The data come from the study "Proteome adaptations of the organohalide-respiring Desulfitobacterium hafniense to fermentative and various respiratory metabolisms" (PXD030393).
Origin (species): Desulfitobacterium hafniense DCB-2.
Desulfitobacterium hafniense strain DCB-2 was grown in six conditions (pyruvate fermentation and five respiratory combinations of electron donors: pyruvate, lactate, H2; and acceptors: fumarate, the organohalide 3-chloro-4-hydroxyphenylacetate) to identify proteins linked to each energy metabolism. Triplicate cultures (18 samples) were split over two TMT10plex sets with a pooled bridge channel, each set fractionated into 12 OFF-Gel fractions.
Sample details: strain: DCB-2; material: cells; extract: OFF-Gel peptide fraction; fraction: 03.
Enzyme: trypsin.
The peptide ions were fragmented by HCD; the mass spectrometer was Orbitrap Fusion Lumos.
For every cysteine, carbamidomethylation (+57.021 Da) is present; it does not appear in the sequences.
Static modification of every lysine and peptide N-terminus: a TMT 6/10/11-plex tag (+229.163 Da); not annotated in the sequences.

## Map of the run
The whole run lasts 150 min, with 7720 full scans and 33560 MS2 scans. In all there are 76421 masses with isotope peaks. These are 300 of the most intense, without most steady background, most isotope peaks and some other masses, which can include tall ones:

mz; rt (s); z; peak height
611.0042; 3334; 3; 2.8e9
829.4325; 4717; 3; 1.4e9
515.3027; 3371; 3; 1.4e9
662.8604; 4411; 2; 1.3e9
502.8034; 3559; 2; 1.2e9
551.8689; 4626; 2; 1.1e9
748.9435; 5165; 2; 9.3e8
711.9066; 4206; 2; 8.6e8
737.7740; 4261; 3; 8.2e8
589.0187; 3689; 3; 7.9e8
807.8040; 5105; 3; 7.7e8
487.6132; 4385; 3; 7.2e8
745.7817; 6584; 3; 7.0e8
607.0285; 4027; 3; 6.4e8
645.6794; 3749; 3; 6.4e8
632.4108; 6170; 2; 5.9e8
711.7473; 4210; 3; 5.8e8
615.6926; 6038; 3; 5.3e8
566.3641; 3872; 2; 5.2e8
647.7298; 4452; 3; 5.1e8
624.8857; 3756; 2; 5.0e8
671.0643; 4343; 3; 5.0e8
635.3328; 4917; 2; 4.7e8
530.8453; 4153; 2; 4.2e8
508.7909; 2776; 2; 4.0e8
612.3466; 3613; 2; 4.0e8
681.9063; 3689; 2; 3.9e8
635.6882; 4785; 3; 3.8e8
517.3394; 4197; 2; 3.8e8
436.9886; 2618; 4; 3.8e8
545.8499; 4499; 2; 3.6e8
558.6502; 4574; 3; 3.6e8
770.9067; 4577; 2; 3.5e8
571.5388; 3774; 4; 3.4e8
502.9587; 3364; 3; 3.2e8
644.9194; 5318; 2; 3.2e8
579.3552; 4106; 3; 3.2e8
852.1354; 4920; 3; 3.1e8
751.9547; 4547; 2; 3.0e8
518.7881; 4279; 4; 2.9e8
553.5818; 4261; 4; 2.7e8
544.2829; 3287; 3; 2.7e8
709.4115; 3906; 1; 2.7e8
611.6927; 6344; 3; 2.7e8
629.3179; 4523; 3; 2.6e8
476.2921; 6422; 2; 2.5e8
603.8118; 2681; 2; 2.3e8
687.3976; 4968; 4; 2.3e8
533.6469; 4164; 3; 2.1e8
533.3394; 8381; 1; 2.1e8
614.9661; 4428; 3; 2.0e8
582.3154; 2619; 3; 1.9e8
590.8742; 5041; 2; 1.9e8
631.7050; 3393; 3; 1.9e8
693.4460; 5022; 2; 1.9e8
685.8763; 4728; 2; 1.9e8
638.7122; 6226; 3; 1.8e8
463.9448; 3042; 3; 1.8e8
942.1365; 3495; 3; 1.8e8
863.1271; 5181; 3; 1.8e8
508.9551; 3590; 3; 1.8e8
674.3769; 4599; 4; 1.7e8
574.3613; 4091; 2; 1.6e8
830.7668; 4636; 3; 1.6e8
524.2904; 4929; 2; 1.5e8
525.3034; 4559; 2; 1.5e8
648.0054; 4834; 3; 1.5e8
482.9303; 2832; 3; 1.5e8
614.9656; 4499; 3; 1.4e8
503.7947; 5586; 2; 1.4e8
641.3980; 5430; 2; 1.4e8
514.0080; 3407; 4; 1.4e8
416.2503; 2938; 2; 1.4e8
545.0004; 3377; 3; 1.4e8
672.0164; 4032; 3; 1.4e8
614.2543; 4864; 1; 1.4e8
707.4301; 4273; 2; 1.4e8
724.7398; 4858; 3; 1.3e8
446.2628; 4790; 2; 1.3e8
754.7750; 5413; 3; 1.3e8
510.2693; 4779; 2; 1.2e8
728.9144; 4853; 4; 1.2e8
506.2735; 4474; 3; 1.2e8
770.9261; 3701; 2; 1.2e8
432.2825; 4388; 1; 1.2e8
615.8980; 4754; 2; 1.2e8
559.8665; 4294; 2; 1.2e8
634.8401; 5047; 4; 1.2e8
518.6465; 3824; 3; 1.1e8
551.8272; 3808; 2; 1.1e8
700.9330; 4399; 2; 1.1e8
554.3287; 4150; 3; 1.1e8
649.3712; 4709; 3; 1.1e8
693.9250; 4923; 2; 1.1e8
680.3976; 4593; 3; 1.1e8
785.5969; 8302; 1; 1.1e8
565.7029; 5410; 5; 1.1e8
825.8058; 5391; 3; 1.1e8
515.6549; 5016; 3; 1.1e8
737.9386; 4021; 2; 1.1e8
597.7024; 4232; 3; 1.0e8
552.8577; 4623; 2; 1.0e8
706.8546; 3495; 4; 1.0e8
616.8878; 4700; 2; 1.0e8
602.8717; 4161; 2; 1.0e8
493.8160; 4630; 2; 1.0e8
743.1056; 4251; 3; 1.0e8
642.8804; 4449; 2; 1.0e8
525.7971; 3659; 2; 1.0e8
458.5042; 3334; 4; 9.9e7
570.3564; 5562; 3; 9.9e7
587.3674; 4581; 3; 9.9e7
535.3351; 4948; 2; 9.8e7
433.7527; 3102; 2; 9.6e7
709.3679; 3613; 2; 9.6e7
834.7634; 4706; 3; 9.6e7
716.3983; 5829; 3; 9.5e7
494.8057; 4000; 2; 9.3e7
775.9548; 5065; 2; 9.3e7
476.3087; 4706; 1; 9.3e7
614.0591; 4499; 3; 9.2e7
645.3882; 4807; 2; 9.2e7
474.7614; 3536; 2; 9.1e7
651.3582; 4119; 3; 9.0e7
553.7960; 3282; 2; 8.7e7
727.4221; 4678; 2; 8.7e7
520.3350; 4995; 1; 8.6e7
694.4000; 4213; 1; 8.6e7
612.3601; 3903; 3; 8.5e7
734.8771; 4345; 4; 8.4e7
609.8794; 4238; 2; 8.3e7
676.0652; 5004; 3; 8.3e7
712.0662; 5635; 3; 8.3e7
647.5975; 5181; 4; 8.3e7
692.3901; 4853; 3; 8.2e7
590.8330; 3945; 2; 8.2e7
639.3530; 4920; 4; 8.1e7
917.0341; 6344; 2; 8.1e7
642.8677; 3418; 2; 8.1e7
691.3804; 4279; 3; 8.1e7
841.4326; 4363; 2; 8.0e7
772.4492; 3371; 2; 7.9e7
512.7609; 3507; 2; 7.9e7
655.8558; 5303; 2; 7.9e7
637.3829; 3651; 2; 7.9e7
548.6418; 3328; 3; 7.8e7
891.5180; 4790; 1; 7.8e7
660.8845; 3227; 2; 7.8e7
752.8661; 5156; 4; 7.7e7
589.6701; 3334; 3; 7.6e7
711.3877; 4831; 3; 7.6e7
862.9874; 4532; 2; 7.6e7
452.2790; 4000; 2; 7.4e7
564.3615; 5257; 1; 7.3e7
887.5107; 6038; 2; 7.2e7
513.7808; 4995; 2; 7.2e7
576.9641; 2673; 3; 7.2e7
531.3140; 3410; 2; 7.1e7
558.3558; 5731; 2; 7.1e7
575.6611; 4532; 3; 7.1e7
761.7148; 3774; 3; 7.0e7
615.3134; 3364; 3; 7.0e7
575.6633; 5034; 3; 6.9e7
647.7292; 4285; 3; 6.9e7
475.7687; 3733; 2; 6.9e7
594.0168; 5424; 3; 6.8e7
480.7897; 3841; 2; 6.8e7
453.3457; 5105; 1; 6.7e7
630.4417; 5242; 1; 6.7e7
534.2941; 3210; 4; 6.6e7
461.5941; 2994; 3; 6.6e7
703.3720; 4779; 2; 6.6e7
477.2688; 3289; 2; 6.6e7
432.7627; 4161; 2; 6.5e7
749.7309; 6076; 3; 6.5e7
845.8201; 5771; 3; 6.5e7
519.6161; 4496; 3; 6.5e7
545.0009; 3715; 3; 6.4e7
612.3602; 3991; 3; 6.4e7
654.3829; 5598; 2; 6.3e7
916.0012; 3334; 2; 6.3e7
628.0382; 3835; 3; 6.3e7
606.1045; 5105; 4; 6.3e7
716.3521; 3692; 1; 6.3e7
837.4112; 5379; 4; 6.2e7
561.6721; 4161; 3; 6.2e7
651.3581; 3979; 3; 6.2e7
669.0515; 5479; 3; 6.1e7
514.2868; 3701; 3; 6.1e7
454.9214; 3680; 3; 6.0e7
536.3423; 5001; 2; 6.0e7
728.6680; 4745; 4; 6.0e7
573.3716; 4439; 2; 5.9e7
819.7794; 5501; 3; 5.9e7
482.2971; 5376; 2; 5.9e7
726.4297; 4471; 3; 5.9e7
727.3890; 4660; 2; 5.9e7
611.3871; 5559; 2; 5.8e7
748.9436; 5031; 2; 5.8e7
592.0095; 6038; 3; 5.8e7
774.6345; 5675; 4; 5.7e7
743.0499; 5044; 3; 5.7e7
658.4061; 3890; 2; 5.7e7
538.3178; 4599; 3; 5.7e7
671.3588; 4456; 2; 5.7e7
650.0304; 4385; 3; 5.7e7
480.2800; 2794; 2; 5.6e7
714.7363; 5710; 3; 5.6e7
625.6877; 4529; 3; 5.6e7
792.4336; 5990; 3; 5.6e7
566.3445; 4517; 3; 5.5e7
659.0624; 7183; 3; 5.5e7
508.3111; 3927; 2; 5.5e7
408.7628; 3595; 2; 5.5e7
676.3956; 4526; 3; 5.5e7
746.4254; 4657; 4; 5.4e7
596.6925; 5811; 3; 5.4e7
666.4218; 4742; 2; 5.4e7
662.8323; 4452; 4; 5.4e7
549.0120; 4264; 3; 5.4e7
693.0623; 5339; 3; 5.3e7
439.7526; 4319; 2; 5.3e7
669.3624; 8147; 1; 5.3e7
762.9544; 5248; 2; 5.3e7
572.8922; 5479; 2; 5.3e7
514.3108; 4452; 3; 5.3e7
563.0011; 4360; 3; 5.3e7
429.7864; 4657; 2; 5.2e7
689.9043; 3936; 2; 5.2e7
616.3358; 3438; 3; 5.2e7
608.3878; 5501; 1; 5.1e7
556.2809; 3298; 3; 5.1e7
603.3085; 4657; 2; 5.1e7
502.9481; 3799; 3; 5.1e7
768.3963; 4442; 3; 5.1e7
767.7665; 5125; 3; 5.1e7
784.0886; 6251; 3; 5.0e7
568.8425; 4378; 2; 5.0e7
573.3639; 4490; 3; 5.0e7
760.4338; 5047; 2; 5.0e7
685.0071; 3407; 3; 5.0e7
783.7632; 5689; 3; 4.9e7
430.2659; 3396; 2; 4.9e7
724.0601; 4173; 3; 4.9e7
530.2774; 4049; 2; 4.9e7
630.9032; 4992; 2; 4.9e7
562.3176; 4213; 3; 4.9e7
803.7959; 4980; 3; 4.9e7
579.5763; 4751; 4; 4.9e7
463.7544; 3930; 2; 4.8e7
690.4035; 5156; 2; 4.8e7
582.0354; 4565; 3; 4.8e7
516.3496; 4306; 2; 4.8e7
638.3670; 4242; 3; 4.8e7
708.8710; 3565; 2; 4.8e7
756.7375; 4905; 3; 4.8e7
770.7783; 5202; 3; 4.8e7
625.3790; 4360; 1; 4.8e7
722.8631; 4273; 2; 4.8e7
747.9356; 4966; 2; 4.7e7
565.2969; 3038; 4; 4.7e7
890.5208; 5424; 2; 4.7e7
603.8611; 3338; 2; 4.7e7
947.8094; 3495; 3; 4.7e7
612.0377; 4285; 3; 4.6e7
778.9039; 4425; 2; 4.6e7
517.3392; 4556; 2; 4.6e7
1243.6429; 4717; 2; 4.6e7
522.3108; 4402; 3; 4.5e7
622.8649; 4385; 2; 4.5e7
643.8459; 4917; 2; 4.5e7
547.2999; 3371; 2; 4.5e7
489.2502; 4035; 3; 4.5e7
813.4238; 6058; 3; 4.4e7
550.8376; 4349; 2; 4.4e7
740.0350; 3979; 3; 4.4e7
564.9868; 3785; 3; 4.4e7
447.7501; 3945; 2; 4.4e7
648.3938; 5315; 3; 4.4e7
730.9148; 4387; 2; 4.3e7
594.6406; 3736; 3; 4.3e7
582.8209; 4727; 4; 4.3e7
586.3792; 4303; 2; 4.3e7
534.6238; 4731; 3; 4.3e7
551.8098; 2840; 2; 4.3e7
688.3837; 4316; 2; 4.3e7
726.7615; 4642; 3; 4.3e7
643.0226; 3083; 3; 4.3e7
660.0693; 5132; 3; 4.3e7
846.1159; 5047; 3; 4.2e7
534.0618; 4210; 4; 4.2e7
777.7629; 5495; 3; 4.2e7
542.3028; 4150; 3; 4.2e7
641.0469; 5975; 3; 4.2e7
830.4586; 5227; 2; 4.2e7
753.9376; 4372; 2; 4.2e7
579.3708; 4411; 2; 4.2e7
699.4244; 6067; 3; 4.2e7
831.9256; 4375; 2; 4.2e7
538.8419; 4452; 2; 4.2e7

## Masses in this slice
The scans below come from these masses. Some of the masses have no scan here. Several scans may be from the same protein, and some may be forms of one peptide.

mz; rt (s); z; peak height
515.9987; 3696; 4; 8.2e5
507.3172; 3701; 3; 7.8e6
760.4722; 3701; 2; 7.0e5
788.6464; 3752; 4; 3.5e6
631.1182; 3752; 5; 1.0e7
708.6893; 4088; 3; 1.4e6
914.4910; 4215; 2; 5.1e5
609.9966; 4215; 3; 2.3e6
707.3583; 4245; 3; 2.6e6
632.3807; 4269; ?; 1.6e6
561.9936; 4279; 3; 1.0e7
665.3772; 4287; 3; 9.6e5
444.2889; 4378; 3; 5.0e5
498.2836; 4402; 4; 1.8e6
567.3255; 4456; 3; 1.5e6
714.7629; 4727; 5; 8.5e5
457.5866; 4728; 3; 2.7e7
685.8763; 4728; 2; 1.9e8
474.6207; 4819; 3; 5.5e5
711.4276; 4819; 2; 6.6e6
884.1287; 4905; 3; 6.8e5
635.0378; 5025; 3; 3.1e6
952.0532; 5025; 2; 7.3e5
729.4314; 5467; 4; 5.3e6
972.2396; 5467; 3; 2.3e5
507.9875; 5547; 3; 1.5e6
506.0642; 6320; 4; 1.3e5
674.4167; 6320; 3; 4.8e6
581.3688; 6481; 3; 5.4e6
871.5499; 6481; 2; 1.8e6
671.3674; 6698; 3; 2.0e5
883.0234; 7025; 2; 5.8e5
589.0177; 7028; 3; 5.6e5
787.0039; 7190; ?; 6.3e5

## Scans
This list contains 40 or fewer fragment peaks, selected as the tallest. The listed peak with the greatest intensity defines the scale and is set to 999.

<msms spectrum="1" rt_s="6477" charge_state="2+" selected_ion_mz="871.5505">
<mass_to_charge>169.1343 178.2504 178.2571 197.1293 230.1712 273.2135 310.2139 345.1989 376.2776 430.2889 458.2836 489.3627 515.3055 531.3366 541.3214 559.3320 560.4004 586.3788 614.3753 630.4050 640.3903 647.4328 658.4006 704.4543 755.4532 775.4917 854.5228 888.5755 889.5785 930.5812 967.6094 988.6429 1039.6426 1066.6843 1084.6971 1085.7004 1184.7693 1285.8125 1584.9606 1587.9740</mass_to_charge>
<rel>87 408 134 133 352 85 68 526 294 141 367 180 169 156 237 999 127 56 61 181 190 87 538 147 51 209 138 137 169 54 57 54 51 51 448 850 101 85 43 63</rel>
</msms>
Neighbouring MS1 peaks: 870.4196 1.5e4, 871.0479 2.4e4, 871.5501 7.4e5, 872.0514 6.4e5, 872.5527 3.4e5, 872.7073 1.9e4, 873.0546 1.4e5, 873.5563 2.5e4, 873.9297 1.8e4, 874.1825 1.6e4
Ions assigned:
376.28: y1 +K
489.36: y2 +L
560.40: y3 +A
647.43: y4 +S
704.45: y5 +G
775.49: y6 +A
888.58: y7 +L
1084.70: y9 +PV
345.20: b1 +D
458.28: b2 +L
559.33: b3 +T
658.40: b4 +V
755.45: b5 +P
854.52: b6 +V
967.61: b7 +L
630.41: y4-NH3
1066.68: y9-H2O
541.32: b3-H2O
640.39: b4-H2O
430.29: a2
531.34: a3
169.13: internal-VP-CO
197.13: internal-VP
310.21: internal-PVL
230.17: tag ion
Top hit: DLTVPVLAGSALK
Chance of being right: 0.99

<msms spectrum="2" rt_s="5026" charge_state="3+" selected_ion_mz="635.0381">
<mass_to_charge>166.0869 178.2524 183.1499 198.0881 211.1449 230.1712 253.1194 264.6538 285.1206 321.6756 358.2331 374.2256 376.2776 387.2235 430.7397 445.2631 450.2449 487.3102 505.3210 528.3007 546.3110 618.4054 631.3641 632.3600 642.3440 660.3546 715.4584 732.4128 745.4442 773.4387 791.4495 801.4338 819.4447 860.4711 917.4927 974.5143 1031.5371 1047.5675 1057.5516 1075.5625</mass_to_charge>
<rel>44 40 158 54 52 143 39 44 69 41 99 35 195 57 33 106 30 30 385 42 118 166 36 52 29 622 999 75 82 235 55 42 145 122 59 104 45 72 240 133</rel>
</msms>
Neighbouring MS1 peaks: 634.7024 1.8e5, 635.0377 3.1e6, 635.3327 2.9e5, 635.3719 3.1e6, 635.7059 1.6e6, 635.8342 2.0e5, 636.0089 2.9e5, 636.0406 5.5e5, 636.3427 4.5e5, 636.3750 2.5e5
Ions assigned:
376.28: y1 +K
505.32: y2 +E
618.41: y3 +I
715.46: y4 +P
358.23: y4++
374.23: b2 +GS
445.26: b3 +A
546.31: b4 +T
660.35: b5 +N
773.44: b6 +L
860.47: b7 +S
917.49: b8 +G
974.51: b9 +G
1075.56: b10 +T
487.31: y2-H2O
528.30: b4-H2O
642.34: b5-H2O
1057.55: b10-H2O
632.36: a5
745.44: a6
1047.57: a10
183.15: internal-IP-CO
211.14: internal-IP
230.17: tag ion
Top hit: GSATNLSGGTIPIEK
Chance of being right: 0.99

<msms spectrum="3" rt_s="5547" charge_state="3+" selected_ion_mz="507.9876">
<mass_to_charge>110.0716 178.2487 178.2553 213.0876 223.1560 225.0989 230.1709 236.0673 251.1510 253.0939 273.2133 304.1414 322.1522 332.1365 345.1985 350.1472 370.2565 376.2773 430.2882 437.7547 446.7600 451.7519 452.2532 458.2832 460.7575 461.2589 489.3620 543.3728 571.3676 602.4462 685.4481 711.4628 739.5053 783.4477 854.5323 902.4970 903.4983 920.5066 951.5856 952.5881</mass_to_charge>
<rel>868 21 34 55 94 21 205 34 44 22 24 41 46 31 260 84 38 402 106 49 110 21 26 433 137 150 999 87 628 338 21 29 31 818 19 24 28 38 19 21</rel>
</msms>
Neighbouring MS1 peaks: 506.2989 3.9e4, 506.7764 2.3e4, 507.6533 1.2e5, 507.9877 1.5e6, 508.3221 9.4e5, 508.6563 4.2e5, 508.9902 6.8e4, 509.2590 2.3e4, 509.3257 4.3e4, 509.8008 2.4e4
Ions assigned:
376.28: y1 +K
489.36: y2 +L
602.45: y3 +I
739.51: y4 +H
370.26: y4++
854.53: y5 +D
951.59: y6 +P
345.20: b1 +D
458.28: b2 +L
571.37: b3 +L
783.45: b5 +PD
920.51: b6 +H
460.76: b6++
902.50: b6-H2O
451.75: b6-H2O++
430.29: a2
543.37: a3
213.09: internal-PD
223.16: internal-HI-CO
225.10: internal-DH-CO
251.15: internal-HI
253.09: internal-DH
350.15: internal-PDH
110.07: immonium H
230.17: tag ion
461.26: b6++ isotope
903.50: b6-H2O isotope
952.59: y6 isotope
Top hit: DLLPDHILK
Chance of being right: 0.99

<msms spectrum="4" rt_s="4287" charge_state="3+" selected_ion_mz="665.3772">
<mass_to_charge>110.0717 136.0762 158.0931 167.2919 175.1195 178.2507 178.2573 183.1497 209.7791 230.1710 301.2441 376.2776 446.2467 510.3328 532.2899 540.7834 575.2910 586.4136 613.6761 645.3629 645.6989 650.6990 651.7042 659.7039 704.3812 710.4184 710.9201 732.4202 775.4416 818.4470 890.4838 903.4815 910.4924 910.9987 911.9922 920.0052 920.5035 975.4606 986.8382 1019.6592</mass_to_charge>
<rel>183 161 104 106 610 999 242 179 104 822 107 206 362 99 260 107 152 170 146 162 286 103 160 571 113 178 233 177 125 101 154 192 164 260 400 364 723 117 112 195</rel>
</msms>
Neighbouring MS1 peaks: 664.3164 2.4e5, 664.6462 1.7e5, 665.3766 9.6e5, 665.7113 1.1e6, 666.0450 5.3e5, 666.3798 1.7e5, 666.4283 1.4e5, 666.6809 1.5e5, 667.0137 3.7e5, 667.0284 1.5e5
Ions assigned:
175.12: y1 +R
1019.66: y6
510.33: y6++
710.42: y9++ +ERD
446.25: b2 +TD
575.29: b3 +E
975.46: b6 +ERD
818.45: b9++ +KIW(+3.99)
158.09: y1-NH3
532.29: y4-NH3
659.70: precursor-NH3+++
230.17: tag ion
710.92: y9++ isotope
Top hit: TDEERDKIW(+3.99)LAR
Chance of being right: 0.40
Other contenders: other, 0.60

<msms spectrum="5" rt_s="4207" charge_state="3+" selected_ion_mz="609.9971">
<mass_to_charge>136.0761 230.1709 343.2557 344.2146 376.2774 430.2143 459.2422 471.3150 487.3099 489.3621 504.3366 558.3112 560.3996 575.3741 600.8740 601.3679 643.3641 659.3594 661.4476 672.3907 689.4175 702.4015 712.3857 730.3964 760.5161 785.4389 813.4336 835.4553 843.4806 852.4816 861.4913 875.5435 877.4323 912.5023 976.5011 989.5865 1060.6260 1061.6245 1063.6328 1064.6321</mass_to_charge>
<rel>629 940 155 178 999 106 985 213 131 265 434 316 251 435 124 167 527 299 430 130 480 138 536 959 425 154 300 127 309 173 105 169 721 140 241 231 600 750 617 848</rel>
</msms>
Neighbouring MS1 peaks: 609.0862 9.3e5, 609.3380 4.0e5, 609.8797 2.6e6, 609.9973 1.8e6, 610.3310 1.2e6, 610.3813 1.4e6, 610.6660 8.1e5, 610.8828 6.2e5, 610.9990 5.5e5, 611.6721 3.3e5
Ions assigned:
376.28: y1 +K
504.34: y2 +Q
575.37: y3 +A
689.42: y4 +N
852.48: y5 +Y
343.26: b1 +L
471.32: b2 +Q
643.36: b4 +GD
730.40: b5 +S
877.43: b6 +M(+15.99)
976.50: b7 +V
487.31: y2-NH3
672.39: y4-NH3
835.46: y5-NH3
712.39: b5-H2O
813.43: b6-CH4SO
912.50: b7-CH4SO
702.40: a5
136.08: immonium Y
230.17: tag ion
Top hit: LQGDSM(+15.99)VYNAQK
Chance of being right: 0.99

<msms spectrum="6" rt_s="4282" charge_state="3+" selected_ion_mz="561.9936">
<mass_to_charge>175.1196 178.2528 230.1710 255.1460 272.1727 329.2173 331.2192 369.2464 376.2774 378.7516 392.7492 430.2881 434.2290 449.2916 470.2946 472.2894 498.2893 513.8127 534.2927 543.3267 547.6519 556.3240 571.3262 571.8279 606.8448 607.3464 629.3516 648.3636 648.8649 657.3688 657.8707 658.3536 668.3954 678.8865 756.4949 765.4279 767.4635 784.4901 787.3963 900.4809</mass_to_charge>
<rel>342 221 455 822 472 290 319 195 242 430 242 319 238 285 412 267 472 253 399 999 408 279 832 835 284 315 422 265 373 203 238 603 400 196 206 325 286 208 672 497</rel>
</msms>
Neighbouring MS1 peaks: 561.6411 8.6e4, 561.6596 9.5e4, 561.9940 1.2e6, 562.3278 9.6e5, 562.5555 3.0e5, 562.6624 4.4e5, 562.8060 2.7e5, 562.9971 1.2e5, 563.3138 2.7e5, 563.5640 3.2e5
Ions assigned:
175.12: y1 +R
272.17: y2 +P
472.29: y4 +TV
543.33: y5 +A
658.35: y6 +D
787.40: y7 +E
900.48: y8 +L
784.49: b5
392.75: b5++
449.29: b6++ +L
513.81: b7++ +E
571.33: b8++ +D
606.84: b9++ +A
657.37: b10++ +T
255.15: y2-NH3
668.40: b4-NH3
767.46: b5-NH3
648.36: b10-H2O++
756.49: a5
230.17: tag ion
571.83: b8++ isotope
607.35: b9++ isotope
648.86: b10-H2O++ isotope
657.87: b10++ isotope
Top hit: RPTTVLEDATVPR
Chance of being right: 0.99

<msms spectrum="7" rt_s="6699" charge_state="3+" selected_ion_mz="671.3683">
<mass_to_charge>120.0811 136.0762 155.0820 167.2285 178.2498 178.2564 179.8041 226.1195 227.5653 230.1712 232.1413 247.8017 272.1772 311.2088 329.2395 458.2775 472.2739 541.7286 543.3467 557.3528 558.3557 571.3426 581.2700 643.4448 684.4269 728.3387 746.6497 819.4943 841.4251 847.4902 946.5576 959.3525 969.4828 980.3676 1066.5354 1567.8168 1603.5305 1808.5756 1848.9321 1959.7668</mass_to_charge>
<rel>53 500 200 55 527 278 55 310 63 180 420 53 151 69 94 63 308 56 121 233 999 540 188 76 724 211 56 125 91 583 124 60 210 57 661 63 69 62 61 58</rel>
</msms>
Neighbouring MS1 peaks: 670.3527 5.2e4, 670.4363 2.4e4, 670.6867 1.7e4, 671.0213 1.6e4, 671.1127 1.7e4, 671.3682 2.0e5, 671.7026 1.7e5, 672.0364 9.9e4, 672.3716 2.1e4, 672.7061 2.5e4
Ions assigned:
232.14: y2 +GR
581.27: y5 +YAD
728.34: y6 +F
841.43: y7 +L
969.48: y9 +GA
1066.54: y10 +P
472.27: b2 +QN
571.34: b3 +V
684.43: b4 +L
847.49: b5 +Y
946.56: b6 +V
543.35: a3
819.49: a5
155.08: internal-PG
226.12: internal-PGA
120.08: immonium F
136.08: immonium Y
230.17: tag ion
Top hit: QNVLYVPGALFYADGR
Chance of being right: 0.99

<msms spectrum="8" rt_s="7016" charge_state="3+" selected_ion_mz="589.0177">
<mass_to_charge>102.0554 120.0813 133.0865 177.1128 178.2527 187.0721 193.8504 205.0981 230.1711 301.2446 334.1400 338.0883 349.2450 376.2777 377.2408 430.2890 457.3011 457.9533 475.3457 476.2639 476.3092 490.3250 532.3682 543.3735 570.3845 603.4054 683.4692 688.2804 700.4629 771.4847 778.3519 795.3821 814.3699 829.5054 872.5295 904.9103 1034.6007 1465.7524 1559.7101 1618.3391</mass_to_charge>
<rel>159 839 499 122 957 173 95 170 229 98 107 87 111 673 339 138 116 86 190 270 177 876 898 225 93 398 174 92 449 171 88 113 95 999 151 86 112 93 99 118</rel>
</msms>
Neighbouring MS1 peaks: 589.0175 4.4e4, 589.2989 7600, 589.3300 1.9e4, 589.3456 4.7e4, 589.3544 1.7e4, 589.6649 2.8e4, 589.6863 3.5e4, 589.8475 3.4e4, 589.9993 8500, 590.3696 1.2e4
Ions assigned:
376.28: y1 +K
475.35: y2 +V
532.37: y3 +G
603.41: y4 +A
377.24: b1 +F
490.33: b2 +L
700.46: b4 +PL
829.51: b5 +E
349.25: a1
187.07: internal-GE
205.10: internal-FG
334.14: internal-EFG
102.06: immonium E
120.08: immonium F
230.17: tag ion
Top hit: FLPLEFGEAGVK
Chance of being right: 0.99

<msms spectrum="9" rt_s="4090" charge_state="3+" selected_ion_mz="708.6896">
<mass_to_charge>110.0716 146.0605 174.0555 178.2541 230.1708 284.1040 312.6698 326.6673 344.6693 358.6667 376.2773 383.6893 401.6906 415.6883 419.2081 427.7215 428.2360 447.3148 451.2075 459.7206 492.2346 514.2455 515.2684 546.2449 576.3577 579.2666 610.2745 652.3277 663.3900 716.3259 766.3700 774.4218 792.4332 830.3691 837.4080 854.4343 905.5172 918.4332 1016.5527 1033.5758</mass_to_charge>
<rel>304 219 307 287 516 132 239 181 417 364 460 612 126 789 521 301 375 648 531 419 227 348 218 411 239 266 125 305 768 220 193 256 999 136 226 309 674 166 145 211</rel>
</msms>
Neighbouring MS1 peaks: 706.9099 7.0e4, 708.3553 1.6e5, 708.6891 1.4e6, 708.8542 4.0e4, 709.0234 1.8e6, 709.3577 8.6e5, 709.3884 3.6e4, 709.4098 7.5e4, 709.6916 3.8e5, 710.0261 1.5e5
Ions assigned:
376.28: y1 +K
447.31: y2 +A
576.36: y3 +E
663.39: y4 +S
792.43: y5 +E
905.52: y6 +I
1033.58: y7 +Q
492.23: b2 +M(+15.99)D
579.27: b3 +S
716.33: b4 +H
358.67: b4++
830.37: b5 +N
415.69: b5++
451.21: b6++ +A
546.24: b7++ +W(+3.99)
610.27: b8++ +Q
774.42: y5-H2O
1016.55: y7-NH3
428.24: b2-CH4SO
515.27: b3-CH4SO
652.33: b4-CH4SO
766.37: b5-CH4SO
837.41: b6-CH4SO
110.07: immonium H
230.17: tag ion
Top hit: M(+15.99)DSHNAW(+3.99)QIESEAK
Chance of being right: 0.90

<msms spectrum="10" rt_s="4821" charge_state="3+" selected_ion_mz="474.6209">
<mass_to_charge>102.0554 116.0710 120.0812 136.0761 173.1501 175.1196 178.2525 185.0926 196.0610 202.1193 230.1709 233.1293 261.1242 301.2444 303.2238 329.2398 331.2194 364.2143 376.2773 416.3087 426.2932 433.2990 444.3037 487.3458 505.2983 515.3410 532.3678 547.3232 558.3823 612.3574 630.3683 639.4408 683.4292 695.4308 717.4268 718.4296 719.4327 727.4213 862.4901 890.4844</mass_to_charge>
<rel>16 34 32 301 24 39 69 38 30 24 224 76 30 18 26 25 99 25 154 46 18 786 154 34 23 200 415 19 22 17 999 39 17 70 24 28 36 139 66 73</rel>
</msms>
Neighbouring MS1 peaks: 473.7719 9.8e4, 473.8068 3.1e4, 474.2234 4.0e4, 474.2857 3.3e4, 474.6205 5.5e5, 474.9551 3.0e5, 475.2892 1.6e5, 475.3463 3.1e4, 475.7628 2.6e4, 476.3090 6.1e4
Ions assigned:
376.28: y1 +K
433.30: y2 +G
532.37: y3 +V
695.43: y4 +Y
331.22: b1 +T
444.30: b2 +L
515.34: b3 +A
630.37: b4 +D
727.42: b5 +P
890.48: b6 +Y
426.29: b2-H2O
612.36: b4-H2O
303.22: a1
416.31: a2
487.35: a3
862.49: a6
233.13: internal-PY-CO
261.12: internal-PY
136.08: immonium Y
230.17: tag ion
Top hit: TLADPYVGK
Chance of being right: 0.99

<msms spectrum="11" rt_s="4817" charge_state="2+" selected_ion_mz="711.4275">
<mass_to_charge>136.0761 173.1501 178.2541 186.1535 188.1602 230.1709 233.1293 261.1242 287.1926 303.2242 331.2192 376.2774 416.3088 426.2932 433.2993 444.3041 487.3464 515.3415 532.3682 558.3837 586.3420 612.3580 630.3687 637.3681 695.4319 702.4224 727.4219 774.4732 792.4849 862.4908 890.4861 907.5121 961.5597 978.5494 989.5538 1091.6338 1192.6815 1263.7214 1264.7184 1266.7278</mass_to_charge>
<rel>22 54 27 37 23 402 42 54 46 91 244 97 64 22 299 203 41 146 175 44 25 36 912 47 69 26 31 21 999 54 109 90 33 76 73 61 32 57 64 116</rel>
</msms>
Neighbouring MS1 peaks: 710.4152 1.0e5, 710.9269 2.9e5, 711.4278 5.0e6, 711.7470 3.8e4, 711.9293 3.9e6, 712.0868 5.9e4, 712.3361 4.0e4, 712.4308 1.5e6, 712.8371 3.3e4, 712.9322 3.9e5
Same neutral mass as scan 10, at another charge and at about the same time. Recurring here: that scan's b3, b4, b5, b6, y1, y2, y3 and y4.
Ions assigned:
376.28: y1 +K
433.30: y2 +G
532.37: y3 +V
695.43: y4 +Y
792.48: y5 +P
907.51: y6 +D
978.55: y7 +A
1091.63: y8 +L
331.22: b1 +T
444.30: b2 +L
515.34: b3 +A
630.37: b4 +D
727.42: b5 +P
890.49: b6 +Y
989.55: b7 +V
426.29: b2-H2O
612.36: b4-H2O
303.22: a1
416.31: a2
487.35: a3
862.49: a6
961.56: a7
702.42: precursor-H2O++
233.13: internal-PY-CO
261.12: internal-PY
136.08: immonium Y
230.17: tag ion
Top hit: TLADPYVGK
Chance of being right: 0.99

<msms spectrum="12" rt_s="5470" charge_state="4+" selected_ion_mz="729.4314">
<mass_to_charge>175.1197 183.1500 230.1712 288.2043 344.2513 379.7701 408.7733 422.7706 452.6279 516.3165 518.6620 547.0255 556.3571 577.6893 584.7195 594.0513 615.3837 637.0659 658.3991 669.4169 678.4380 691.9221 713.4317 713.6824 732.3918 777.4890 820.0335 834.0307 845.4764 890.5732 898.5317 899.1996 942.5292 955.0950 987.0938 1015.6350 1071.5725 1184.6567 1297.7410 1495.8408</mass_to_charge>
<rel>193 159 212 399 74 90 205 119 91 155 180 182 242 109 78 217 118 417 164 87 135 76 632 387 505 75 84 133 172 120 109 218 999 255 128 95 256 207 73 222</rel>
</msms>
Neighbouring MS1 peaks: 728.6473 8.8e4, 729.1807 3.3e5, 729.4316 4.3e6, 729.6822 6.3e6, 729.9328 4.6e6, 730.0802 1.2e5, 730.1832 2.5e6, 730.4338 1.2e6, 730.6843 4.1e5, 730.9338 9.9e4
Ions assigned:
175.12: y1 +R
288.20: y2 +I
516.32: y4 +VE
732.39: y6 +SE
845.48: y7 +I
942.53: y8 +P
1071.57: y9 +E
1184.66: y10 +L
1297.74: y11 +L
1495.84: y13 +PT
422.77: b4++
577.69: b10+++
615.38: b11+++ +L
987.09: b12++ +E
658.40: b12+++
713.43: precursor-CH4SO++++
230.17: tag ion
713.68: precursor-CH4SO++++ isotope
Top hit: KGAEM(+15.99)AKPTLLEPISEVEIR
Chance of being right: 0.99

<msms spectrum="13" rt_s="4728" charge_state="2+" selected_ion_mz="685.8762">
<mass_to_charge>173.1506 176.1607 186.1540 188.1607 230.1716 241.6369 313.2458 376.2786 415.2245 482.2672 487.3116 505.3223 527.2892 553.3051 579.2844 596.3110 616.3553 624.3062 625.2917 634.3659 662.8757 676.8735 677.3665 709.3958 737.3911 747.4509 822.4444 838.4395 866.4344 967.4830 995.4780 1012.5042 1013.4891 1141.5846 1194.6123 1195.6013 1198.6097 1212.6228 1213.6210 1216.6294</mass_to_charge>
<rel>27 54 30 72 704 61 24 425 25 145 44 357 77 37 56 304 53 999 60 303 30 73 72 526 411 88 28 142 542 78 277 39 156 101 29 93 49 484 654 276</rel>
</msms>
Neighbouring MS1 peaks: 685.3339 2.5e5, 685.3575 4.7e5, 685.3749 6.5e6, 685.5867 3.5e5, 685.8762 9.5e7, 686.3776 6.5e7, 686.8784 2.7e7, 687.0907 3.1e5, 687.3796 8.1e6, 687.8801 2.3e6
Ions assigned:
376.28: y1 +K
505.32: y2 +E
634.37: y3 +E
737.39: b4
866.43: b5 +E
995.48: b6 +E
487.31: y2-H2O
616.36: y3-H2O
709.40: a4
838.44: a5
967.48: a6
676.87: precursor-H2O++
677.37: precursor-NH3++
230.17: tag ion
Top hit: W(+3.99)AM(+15.99)VEEK
Chance of being right: 0.85
Other contenders: other, 0.15

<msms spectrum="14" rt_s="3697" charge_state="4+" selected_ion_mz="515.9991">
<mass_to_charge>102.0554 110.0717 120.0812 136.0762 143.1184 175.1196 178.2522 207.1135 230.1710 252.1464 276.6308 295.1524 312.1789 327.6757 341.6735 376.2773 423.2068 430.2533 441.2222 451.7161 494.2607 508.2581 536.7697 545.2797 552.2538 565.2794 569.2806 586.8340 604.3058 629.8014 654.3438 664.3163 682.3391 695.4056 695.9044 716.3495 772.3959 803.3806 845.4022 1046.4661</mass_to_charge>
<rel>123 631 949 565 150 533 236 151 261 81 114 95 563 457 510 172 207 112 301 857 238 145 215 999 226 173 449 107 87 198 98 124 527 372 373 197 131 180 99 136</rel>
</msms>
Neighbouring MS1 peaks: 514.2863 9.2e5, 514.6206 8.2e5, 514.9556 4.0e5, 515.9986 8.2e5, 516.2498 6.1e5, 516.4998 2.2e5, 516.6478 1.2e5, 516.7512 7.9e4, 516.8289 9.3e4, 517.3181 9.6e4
Ions assigned:
175.12: y1 +R
312.18: y2 +H
441.22: y3 +E
569.28: y4 +Q
716.35: y5 +F
803.38: y6 +S
1046.47: y9 +GGE
430.25: b2 +AE
545.28: b3 +D
682.34: b4 +H
341.67: b4++
845.40: b5 +Y
423.21: b5++
451.72: b6++ +G
508.26: b7++ +L
536.77: b8++ +G
565.28: b9++ +G
629.80: b10++ +E
295.15: y2-NH3
552.25: y4-NH3
276.63: y4-NH3++
654.34: a4
102.06: immonium E
110.07: immonium H
120.08: immonium F
136.08: immonium Y
230.17: tag ion
Top hit: AEDHYGLGGESFQEHR
Chance of being right: 0.99

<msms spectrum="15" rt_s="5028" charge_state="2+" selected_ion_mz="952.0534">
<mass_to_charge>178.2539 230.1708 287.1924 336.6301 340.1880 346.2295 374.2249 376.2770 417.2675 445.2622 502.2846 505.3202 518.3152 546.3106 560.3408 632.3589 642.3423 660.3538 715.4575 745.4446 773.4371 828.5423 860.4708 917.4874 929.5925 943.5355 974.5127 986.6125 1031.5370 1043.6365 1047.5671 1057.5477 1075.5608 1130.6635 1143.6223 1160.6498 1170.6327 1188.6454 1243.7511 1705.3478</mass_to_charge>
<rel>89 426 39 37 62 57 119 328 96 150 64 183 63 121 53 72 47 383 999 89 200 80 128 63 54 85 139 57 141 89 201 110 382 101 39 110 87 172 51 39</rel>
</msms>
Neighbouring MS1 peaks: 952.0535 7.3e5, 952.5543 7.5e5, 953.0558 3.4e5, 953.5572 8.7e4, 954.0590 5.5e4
The same neutral mass as scan 2, at another charge and at about the same time. Shared peaks include that scan's b6, b7, b8, b9, b10, y1, y2 and y4.
Ions assigned:
376.28: y1 +K
505.32: y2 +E
715.46: y4 +PI
828.54: y5 +I
929.59: y6 +T
986.61: y7 +G
1043.64: y8 +G
1130.66: y9 +S
1243.75: y10 +L
287.19: b1 +G
374.22: b2 +S
445.26: b3 +A
546.31: b4 +T
660.35: b5 +N
773.44: b6 +L
860.47: b7 +S
917.49: b8 +G
974.51: b9 +G
1075.56: b10 +T
1188.65: b11 +I
642.34: b5-H2O
1057.55: b10-H2O
1170.63: b11-H2O
346.23: a2
417.27: a3
518.32: a4
632.36: a5
745.44: a6
1047.57: a10
1160.65: a11
943.54: precursor-NH3++
340.19: internal-PIE
230.17: tag ion
Top hit: GSATNLSGGTIPIEK
Chance of being right: 0.99

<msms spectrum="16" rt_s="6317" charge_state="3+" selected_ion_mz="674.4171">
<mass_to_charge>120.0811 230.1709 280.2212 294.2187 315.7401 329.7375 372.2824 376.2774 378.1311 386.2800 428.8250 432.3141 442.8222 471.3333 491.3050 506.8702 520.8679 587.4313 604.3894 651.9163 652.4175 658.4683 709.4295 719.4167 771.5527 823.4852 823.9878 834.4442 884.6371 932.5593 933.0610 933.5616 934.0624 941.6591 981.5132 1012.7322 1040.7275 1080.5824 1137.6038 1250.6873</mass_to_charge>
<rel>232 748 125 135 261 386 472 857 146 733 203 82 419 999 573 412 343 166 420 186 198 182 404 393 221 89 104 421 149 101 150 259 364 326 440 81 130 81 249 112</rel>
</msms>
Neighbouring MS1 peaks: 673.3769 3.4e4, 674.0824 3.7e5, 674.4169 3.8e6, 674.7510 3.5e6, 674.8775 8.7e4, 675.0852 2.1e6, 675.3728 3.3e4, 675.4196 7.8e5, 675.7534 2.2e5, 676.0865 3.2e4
Ions assigned:
376.28: y1 +K
491.31: y2 +D
604.39: y3 +I
719.42: y4 +D
834.44: y5 +D
981.51: y6 +F
1080.58: y7 +V
1137.60: y8 +G
1250.69: y9 +L
587.43: b1 +K
294.22: b1++
658.47: b2 +A
329.74: b2++
771.55: b3 +L
386.28: b3++
884.64: b4 +L
442.82: b4++
941.66: b5 +G
471.33: b5++
1040.73: b6 +V
520.87: b6++
651.92: b8++ +FD
709.43: b9++ +D
823.49: b11++ +ID
1012.73: a6
378.13: internal-FDD
120.08: immonium F
230.17: tag ion
652.42: b8++ isotope
823.99: b11++ isotope
Top hit: KALLGVFDDIDK
Chance of being right: 0.99

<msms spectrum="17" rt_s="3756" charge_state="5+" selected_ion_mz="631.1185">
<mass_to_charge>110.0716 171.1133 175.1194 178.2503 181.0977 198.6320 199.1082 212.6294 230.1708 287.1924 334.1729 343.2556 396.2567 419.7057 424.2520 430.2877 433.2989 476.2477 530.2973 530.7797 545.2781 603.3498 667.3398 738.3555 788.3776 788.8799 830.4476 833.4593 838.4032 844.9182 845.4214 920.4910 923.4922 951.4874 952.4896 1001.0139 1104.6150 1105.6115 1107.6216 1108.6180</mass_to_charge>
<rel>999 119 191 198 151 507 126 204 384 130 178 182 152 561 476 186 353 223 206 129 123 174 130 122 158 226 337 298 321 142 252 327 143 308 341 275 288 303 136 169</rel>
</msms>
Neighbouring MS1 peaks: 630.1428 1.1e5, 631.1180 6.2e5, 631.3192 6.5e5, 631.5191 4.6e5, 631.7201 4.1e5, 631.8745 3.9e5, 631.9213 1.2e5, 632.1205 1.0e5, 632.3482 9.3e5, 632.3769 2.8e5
Ions assigned:
175.12: y1 +R
287.19: b1 +G
424.25: b2 +H
212.63: b2++
667.34: b5 +AGD
334.17: b5++
838.40: b7 +GN
419.71: b7++
951.49: b8 +L
476.25: b8++
396.26: a2
923.49: a8
110.07: immonium H
230.17: tag ion
952.49: b8 isotope
Top hit: GHAGDGNLHPTILTDENNKEEM(+15.99)ER
Chance of being right: 0.75
Other contenders: GHAGDGNLH(+15.99)PTILTDENNKEEMER, 0.05; GHAGDGNLHP(+15.99)TILTDENNKEEMER, 0.05
The site of the modification is ambiguous.

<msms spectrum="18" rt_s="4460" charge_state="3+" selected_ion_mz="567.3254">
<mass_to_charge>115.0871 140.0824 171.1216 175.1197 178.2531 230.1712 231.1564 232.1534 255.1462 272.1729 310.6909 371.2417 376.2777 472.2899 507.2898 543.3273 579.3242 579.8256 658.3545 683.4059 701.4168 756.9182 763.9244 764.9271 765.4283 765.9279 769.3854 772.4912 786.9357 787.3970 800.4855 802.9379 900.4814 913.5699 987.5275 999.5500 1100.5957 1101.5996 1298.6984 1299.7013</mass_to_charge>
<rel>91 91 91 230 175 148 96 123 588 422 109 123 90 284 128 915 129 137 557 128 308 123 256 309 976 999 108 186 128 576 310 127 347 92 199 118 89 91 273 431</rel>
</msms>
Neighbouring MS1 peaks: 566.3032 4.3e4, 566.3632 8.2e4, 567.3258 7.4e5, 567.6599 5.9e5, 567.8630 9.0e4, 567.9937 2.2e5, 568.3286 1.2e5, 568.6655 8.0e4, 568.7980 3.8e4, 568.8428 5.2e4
Against scan 6, this peptide measures about 16.00 Da heavier. Shared peaks include that scan's y1, y2, y4, y5, y6, y7 and y8. Shifted by that mass, divided by the ion's charge: scan 6's b5 to 800.49, b8++ to 579.32.
Ions assigned:
175.12: y1 +R
272.17: y2 +P
371.24: y3 +V
472.29: y4 +T
543.33: y5 +A
658.35: y6 +D
787.40: y7 +E
900.48: y8 +L
999.55: y9 +V
1100.60: y10 +T
701.42: b4
800.49: b5 +V
913.57: b6 +L
579.32: b8++ +ED
255.15: y2-NH3
769.39: y7-H2O
683.41: b4-H2O
772.49: a5
230.17: tag ion
579.83: b8++ isotope
1101.60: y10 isotope
Top hit: RP(+15.99)TTVLEDATVPR
Chance of being right: 0.60
Other contenders: other, 0.40

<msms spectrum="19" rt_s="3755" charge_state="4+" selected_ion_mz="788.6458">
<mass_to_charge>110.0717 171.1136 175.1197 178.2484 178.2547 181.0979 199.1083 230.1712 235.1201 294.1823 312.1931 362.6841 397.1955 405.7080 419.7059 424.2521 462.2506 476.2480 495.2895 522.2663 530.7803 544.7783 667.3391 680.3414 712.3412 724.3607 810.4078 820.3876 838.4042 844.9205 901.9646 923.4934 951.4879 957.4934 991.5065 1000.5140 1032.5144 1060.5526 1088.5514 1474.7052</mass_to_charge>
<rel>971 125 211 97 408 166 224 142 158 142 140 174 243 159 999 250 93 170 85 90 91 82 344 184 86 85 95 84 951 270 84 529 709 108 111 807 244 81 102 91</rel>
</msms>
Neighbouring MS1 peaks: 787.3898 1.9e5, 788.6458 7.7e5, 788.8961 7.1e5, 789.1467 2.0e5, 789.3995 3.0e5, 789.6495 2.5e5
Ions assigned:
175.12: y1 +R
712.34: y9++
1032.51: y15++
424.25: b2 +GH
495.29: b3 +A
667.34: b5 +GD
724.36: b6 +G
362.68: b6++
838.40: b7 +N
419.71: b7++
951.49: b8 +L
476.25: b8++
1088.55: b9 +H
544.78: b9++
680.34: y9-CH4SO++
1474.71: y10-CH4SO
1000.51: y15-CH4SO++
810.41: a7
923.49: a8
1060.55: a9
171.11: internal-PT-CO
181.10: internal-PT-H2O
199.11: internal-PT
235.12: internal-HP
294.18: internal-PTI-H2O
312.19: internal-PTI
462.25: internal-NLHP
110.07: immonium H
230.17: tag ion
Top hit: GHAGDGNLHPTILTDENNKEEM(+15.99)ER
Chance of being right: 0.90

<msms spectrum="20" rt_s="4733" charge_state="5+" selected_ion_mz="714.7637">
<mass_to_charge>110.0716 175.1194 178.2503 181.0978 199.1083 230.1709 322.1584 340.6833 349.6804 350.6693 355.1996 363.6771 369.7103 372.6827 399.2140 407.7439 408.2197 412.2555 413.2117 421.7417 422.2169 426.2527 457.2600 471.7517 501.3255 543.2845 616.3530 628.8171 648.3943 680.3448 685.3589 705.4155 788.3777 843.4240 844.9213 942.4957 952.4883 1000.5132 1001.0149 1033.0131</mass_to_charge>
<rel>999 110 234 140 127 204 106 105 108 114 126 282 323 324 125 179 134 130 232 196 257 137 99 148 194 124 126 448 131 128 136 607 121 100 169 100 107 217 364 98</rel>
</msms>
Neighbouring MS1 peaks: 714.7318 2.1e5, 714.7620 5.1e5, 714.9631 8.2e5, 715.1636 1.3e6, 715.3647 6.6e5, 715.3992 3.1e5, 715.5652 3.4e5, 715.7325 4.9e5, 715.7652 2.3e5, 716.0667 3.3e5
Compared with scan 19, this peptide measures about 418.23 Da heavier. Shared peaks include scan 19's y1. Moved by the same mass, divided by the ion's charge: that scan's b7++ to 628.82 (b11++ here), b8++ to 685.36 (b12++ here).
Ions assigned:
175.12: y1 +R
501.33: b3 +IGT
648.39: b4 +F
705.42: b5 +G
421.74: b6++ +H
457.26: b7++ +A
543.28: b9++ +GD
628.82: b11++ +GN
685.36: b12++ +L
422.22: internal-GNLH
616.35: internal-KEE
110.07: immonium H
230.17: tag ion
Top hit: IGTFGHAGDGNLHPTILTDENNKEEM(+15.99)ER
Chance of being right: 0.75
Other contenders: IGTFGHAGDGNLH(+15.99)PTILTDENNKEEMER, 0.10; IGTFGHAGDGNLHP(+15.99)TILTDENNKEEMER, 0.05
The site of the modification is ambiguous.

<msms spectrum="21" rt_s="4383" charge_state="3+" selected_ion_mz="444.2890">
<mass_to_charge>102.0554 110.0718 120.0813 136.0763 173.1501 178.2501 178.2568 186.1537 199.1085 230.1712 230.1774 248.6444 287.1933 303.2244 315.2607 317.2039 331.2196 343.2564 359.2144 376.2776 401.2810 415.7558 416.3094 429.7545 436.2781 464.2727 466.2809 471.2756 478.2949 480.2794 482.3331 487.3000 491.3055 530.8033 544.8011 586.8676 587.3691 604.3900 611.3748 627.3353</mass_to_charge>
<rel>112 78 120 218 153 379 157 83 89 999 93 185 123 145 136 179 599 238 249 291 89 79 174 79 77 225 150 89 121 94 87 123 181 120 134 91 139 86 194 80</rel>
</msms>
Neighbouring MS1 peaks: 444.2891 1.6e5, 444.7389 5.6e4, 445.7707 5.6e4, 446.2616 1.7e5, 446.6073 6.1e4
Ions assigned: none
Top hit: no confident match

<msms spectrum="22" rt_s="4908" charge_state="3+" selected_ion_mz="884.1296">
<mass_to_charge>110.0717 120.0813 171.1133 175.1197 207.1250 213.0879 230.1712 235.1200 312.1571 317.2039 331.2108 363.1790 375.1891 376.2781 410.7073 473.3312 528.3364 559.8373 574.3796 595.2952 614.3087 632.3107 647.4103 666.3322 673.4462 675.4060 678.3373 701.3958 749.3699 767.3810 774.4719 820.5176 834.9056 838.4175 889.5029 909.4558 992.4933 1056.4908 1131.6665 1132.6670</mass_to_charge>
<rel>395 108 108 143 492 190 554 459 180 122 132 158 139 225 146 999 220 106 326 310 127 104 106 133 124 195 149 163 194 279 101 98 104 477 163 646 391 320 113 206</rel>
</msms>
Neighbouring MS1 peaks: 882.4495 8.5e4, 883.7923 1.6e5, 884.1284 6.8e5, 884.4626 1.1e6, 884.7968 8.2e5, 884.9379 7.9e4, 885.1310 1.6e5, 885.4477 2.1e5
Ions assigned:
376.28: y1 +K
473.33: y2 +P
574.38: y3 +T
673.45: y4 +V
820.52: y5 +F
1131.67: y8 +PDV
317.20: b1 +S
595.30: b3 +YD
666.33: b4 +A
767.38: b5 +T
838.42: b6 +A
909.46: b7 +A
1056.49: b8 +M(+15.99)
749.37: b5-H2O
992.49: b8-CH4SO
207.13: internal-PH-CO
213.09: internal-PD
235.12: internal-PH
312.16: internal-PDV
363.18: internal-PHQ
110.07: immonium H
120.08: immonium F
230.17: tag ion
Top hit: SYDATAAM(+15.99)PHQTPDVFVTPK
Chance of being right: 0.98

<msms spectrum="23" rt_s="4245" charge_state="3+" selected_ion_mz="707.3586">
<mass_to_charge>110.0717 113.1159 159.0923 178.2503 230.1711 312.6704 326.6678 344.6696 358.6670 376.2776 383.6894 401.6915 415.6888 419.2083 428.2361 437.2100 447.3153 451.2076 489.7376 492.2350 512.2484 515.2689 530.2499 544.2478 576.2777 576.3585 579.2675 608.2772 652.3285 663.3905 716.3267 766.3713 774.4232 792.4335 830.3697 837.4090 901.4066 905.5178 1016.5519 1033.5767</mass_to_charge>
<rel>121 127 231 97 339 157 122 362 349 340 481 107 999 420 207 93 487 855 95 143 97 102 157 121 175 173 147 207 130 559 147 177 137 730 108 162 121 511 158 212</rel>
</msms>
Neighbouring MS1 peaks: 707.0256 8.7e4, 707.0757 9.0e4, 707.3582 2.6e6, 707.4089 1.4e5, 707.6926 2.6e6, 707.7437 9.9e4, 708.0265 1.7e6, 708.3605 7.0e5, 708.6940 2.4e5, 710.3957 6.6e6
Compared with scan 9, the neutral mass is about 3.99 Da lighter. The peaks in common include scan 9's b6++, y1, y2, y3, y4, y5, y6 and y7. Moved by the same mass, divided by the ion's charge: that scan's b7++ to 544.25, b8++ to 608.28.
Ions assigned:
376.28: y1 +K
447.32: y2 +A
576.36: y3 +E
663.39: y4 +S
792.43: y5 +E
905.52: y6 +I
1033.58: y7 +Q
492.24: b2 +M(+15.99)D
579.27: b3 +S
716.33: b4 +H
358.67: b4++
830.37: b5 +N
415.69: b5++
901.41: b6 +A
451.21: b6++
544.25: b7++ +W
608.28: b8++ +Q
774.42: y5-H2O
1016.55: y7-NH3
428.24: b2-CH4SO
515.27: b3-CH4SO
652.33: b4-CH4SO
766.37: b5-CH4SO
837.41: b6-CH4SO
110.07: immonium H
159.09: immonium W
230.17: tag ion
Top hit: M(+15.99)DSHNAWQIESEAK
Chance of being right: 0.99

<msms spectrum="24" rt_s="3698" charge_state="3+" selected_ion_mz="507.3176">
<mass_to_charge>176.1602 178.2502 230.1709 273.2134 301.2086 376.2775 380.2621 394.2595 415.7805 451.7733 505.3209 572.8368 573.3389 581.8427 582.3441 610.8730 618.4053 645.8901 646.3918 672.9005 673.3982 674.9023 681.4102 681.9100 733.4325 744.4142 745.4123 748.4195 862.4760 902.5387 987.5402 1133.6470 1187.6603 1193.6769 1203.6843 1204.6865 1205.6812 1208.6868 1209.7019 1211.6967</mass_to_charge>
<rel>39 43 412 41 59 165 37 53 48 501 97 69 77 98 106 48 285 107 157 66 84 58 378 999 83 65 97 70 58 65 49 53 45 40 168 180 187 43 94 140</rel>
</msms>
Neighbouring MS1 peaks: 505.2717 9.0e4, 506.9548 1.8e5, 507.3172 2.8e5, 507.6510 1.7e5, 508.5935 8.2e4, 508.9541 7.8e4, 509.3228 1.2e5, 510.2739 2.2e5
Ions assigned:
376.28: y1 +K
505.32: y2 +E
618.41: y3 +L
733.43: y4 +D
862.48: y5 +E
301.21: b1 +A
394.26: b3++ +KE
902.54: b4 +D
451.77: b4++
572.84: b6++ +LE
273.21: a1
230.17: tag ion
573.34: b6++ isotope
Top hit: AKEDLEK
Chance of being right: 0.99

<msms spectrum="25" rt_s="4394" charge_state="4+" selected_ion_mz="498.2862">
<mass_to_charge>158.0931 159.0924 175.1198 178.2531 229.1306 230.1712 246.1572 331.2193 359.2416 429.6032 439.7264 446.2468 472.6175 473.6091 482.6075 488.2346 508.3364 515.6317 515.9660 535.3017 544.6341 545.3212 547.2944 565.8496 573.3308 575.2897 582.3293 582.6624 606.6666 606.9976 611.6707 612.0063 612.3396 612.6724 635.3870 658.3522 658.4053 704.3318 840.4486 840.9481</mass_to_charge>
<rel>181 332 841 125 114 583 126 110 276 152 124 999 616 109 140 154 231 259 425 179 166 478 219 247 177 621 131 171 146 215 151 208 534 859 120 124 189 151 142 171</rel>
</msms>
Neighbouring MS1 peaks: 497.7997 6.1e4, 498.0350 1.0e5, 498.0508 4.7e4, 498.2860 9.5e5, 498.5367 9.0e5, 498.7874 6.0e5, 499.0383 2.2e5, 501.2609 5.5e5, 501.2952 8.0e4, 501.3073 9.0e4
Ions assigned:
175.12: y1 +R
246.16: y2 +A
359.24: y3 +L
545.32: y4 +W
658.41: y5 +I
508.34: y6++ +K
565.85: y7++ +D
429.60: y8+++ +R
472.62: y9+++ +E
515.63: y10+++ +E
331.22: b1 +T
446.25: b2 +D
575.29: b3 +E
704.33: b4 +E
488.23: b6++ +RD
482.61: b8+++ +KI
544.63: b9+++ +W
582.33: b10+++ +L
158.09: y1-NH3
229.13: y2-NH3
635.39: y8-NH3++
658.35: b7-NH3++
547.29: a3
159.09: immonium W
230.17: tag ion
515.97: y10+++ isotope
582.66: b10+++ isotope
Top hit: TDEERDKIWLAR
Chance of being right: 0.99

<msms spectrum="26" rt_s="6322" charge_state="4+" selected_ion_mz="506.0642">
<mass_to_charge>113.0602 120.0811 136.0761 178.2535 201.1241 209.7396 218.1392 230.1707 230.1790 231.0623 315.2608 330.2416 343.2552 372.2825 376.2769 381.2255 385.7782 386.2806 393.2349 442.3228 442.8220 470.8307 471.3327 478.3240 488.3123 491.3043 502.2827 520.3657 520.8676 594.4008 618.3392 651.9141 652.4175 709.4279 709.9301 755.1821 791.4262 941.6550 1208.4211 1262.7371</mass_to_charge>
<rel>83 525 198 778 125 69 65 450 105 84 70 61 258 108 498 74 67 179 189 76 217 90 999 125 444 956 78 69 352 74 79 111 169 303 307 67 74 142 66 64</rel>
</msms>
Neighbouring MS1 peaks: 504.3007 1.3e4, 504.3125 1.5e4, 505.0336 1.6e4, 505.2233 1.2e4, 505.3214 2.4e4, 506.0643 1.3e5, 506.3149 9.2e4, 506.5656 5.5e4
The same neutral mass as scan 16, in a different charge state and at about the same time. The peaks in common include scan 16's b4++, b5, b5++, b6++, b8++, b9++, y1 and y2.
Ions assigned:
376.28: y1 +K
491.30: y2 +D
386.28: b3++ +KAL
442.82: b4++ +L
941.66: b5 +G
471.33: b5++
520.87: b6++ +V
594.40: b7++ +F
651.91: b8++ +D
709.43: b9++ +D
231.06: internal-DD
120.08: immonium F
230.17: tag ion
652.42: b8++ isotope
709.93: b9++ isotope
Top hit: KALLGVFDDIDK
Chance of being right: 0.99

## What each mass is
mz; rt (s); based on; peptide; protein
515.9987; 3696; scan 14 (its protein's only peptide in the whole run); AEDHYGLGGESFQEHR; Methyltransferase type 11 domain-containing protein (B8FX67) (rests on one peptide)
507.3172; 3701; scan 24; AKEDLEK; ABC transporter related (B8G1I7)
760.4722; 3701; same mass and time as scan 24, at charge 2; AKEDLEK; ABC transporter related (B8G1I7)
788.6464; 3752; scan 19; GHAGDGNLHPTILTDENNKEEM(+15.99)ER; FAD linked oxidase domain protein (B8FWM1)
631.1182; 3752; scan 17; GHAGDGNLHPTILTDENNKEEM(+15.99)ER (site uncertain); FAD linked oxidase domain protein (B8FWM1)
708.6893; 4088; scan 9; M(+15.99)DSHNAW(+3.99)QIESEAK; ABC transporter related (B8G1I7)
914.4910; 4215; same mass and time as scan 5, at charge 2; LQGDSM(+15.99)VYNAQK; Elongation factor G (B8FYS2)
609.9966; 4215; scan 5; LQGDSM(+15.99)VYNAQK; Elongation factor G (B8FYS2)
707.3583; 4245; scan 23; M(+15.99)DSHNAWQIESEAK; ABC transporter related (B8G1I7)
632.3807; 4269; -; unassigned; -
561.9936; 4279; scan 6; RPTTVLEDATVPR; FAD linked oxidase domain protein (B8FWM1)
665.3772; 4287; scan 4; TDEERDKIW(+3.99)LAR (only a guess); FAD linked oxidase domain protein (B8FWM1), if the peptide is right
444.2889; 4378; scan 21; unassigned; -
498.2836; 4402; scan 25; TDEERDKIWLAR; FAD linked oxidase domain protein (B8FWM1)
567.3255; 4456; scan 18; RP(+15.99)TTVLEDATVPR (uncertain); FAD linked oxidase domain protein (B8FWM1), if the peptide is right
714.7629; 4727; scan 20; IGTFGHAGDGNLHPTILTDENNKEEM(+15.99)ER (site uncertain); FAD linked oxidase domain protein (B8FWM1)
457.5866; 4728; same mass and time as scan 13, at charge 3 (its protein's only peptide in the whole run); W(+3.99)AM(+15.99)VEEK; Prokaryotic membrane lipoprotein lipid attachment site profile (B8G069) (rests on one peptide)
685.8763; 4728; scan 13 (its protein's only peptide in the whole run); W(+3.99)AM(+15.99)VEEK; Prokaryotic membrane lipoprotein lipid attachment site profile (B8G069) (rests on one peptide)
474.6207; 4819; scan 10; TLADPYVGK; Elongation factor G (B8FYS2)
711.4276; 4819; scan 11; TLADPYVGK; Elongation factor G (B8FYS2)
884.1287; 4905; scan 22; SYDATAAM(+15.99)PHQTPDVFVTPK; FAD linked oxidase domain protein (B8FWM1)
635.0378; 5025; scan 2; GSATNLSGGTIPIEK; FAD linked oxidase domain protein (B8FWM1)
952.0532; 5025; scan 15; GSATNLSGGTIPIEK; FAD linked oxidase domain protein (B8FWM1)
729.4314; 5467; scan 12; KGAEM(+15.99)AKPTLLEPISEVEIR; Elongation factor G (B8FYS2)
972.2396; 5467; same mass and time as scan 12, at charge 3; KGAEM(+15.99)AKPTLLEPISEVEIR; Elongation factor G (B8FYS2)
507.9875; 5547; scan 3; DLLPDHILK; Putative transcriptional regulator, GntR family (B8G2F6)
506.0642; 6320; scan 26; KALLGVFDDIDK; FAD linked oxidase domain protein (B8FWM1)
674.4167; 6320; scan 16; KALLGVFDDIDK; FAD linked oxidase domain protein (B8FWM1)
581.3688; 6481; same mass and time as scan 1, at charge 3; DLTVPVLAGSALK; Elongation factor G (B8FYS2)
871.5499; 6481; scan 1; DLTVPVLAGSALK; Elongation factor G (B8FYS2)
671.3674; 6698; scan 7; QNVLYVPGALFYADGR; Putative transcriptional regulator, GntR family (B8G2F6)
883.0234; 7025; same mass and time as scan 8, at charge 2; FLPLEFGEAGVK; FAD linked oxidase domain protein (B8FWM1)
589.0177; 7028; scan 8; FLPLEFGEAGVK; FAD linked oxidase domain protein (B8FWM1)
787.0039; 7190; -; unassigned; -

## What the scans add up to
- Scans 1, 5, 10, 11 and 12: 4 peptides of Elongation factor G (Dhaf_2972, B8FYS2). These scans cover residues 251-263, 294-302, 313-324 and 568-587 of its 673 residues.
- Scans 2, 6, 8, 15, 16, 17, 19, 20, 22, 25 and 26: 8 peptides of FAD linked oxidase domain protein (Dhaf_4518, B8FWM1). These scans cover residues 30-49, 72-86, 222-233, 313-324, 335-347, 368-395 and 427-438 of its 462 residues. Scans 4 and 18 may belong here too.
- Scans 3 and 7: 2 peptides of Putative transcriptional regulator, GntR family (Dhaf_3288, B8G2F6). These scans cover residues 278-286 and 341-356 of its 386 residues.
- Scans 9, 23 and 24: 2 peptides of ABC transporter related (Dhaf_3220, B8G1I7). These scans cover residues 128-141 and 622-628 of its 653 residues.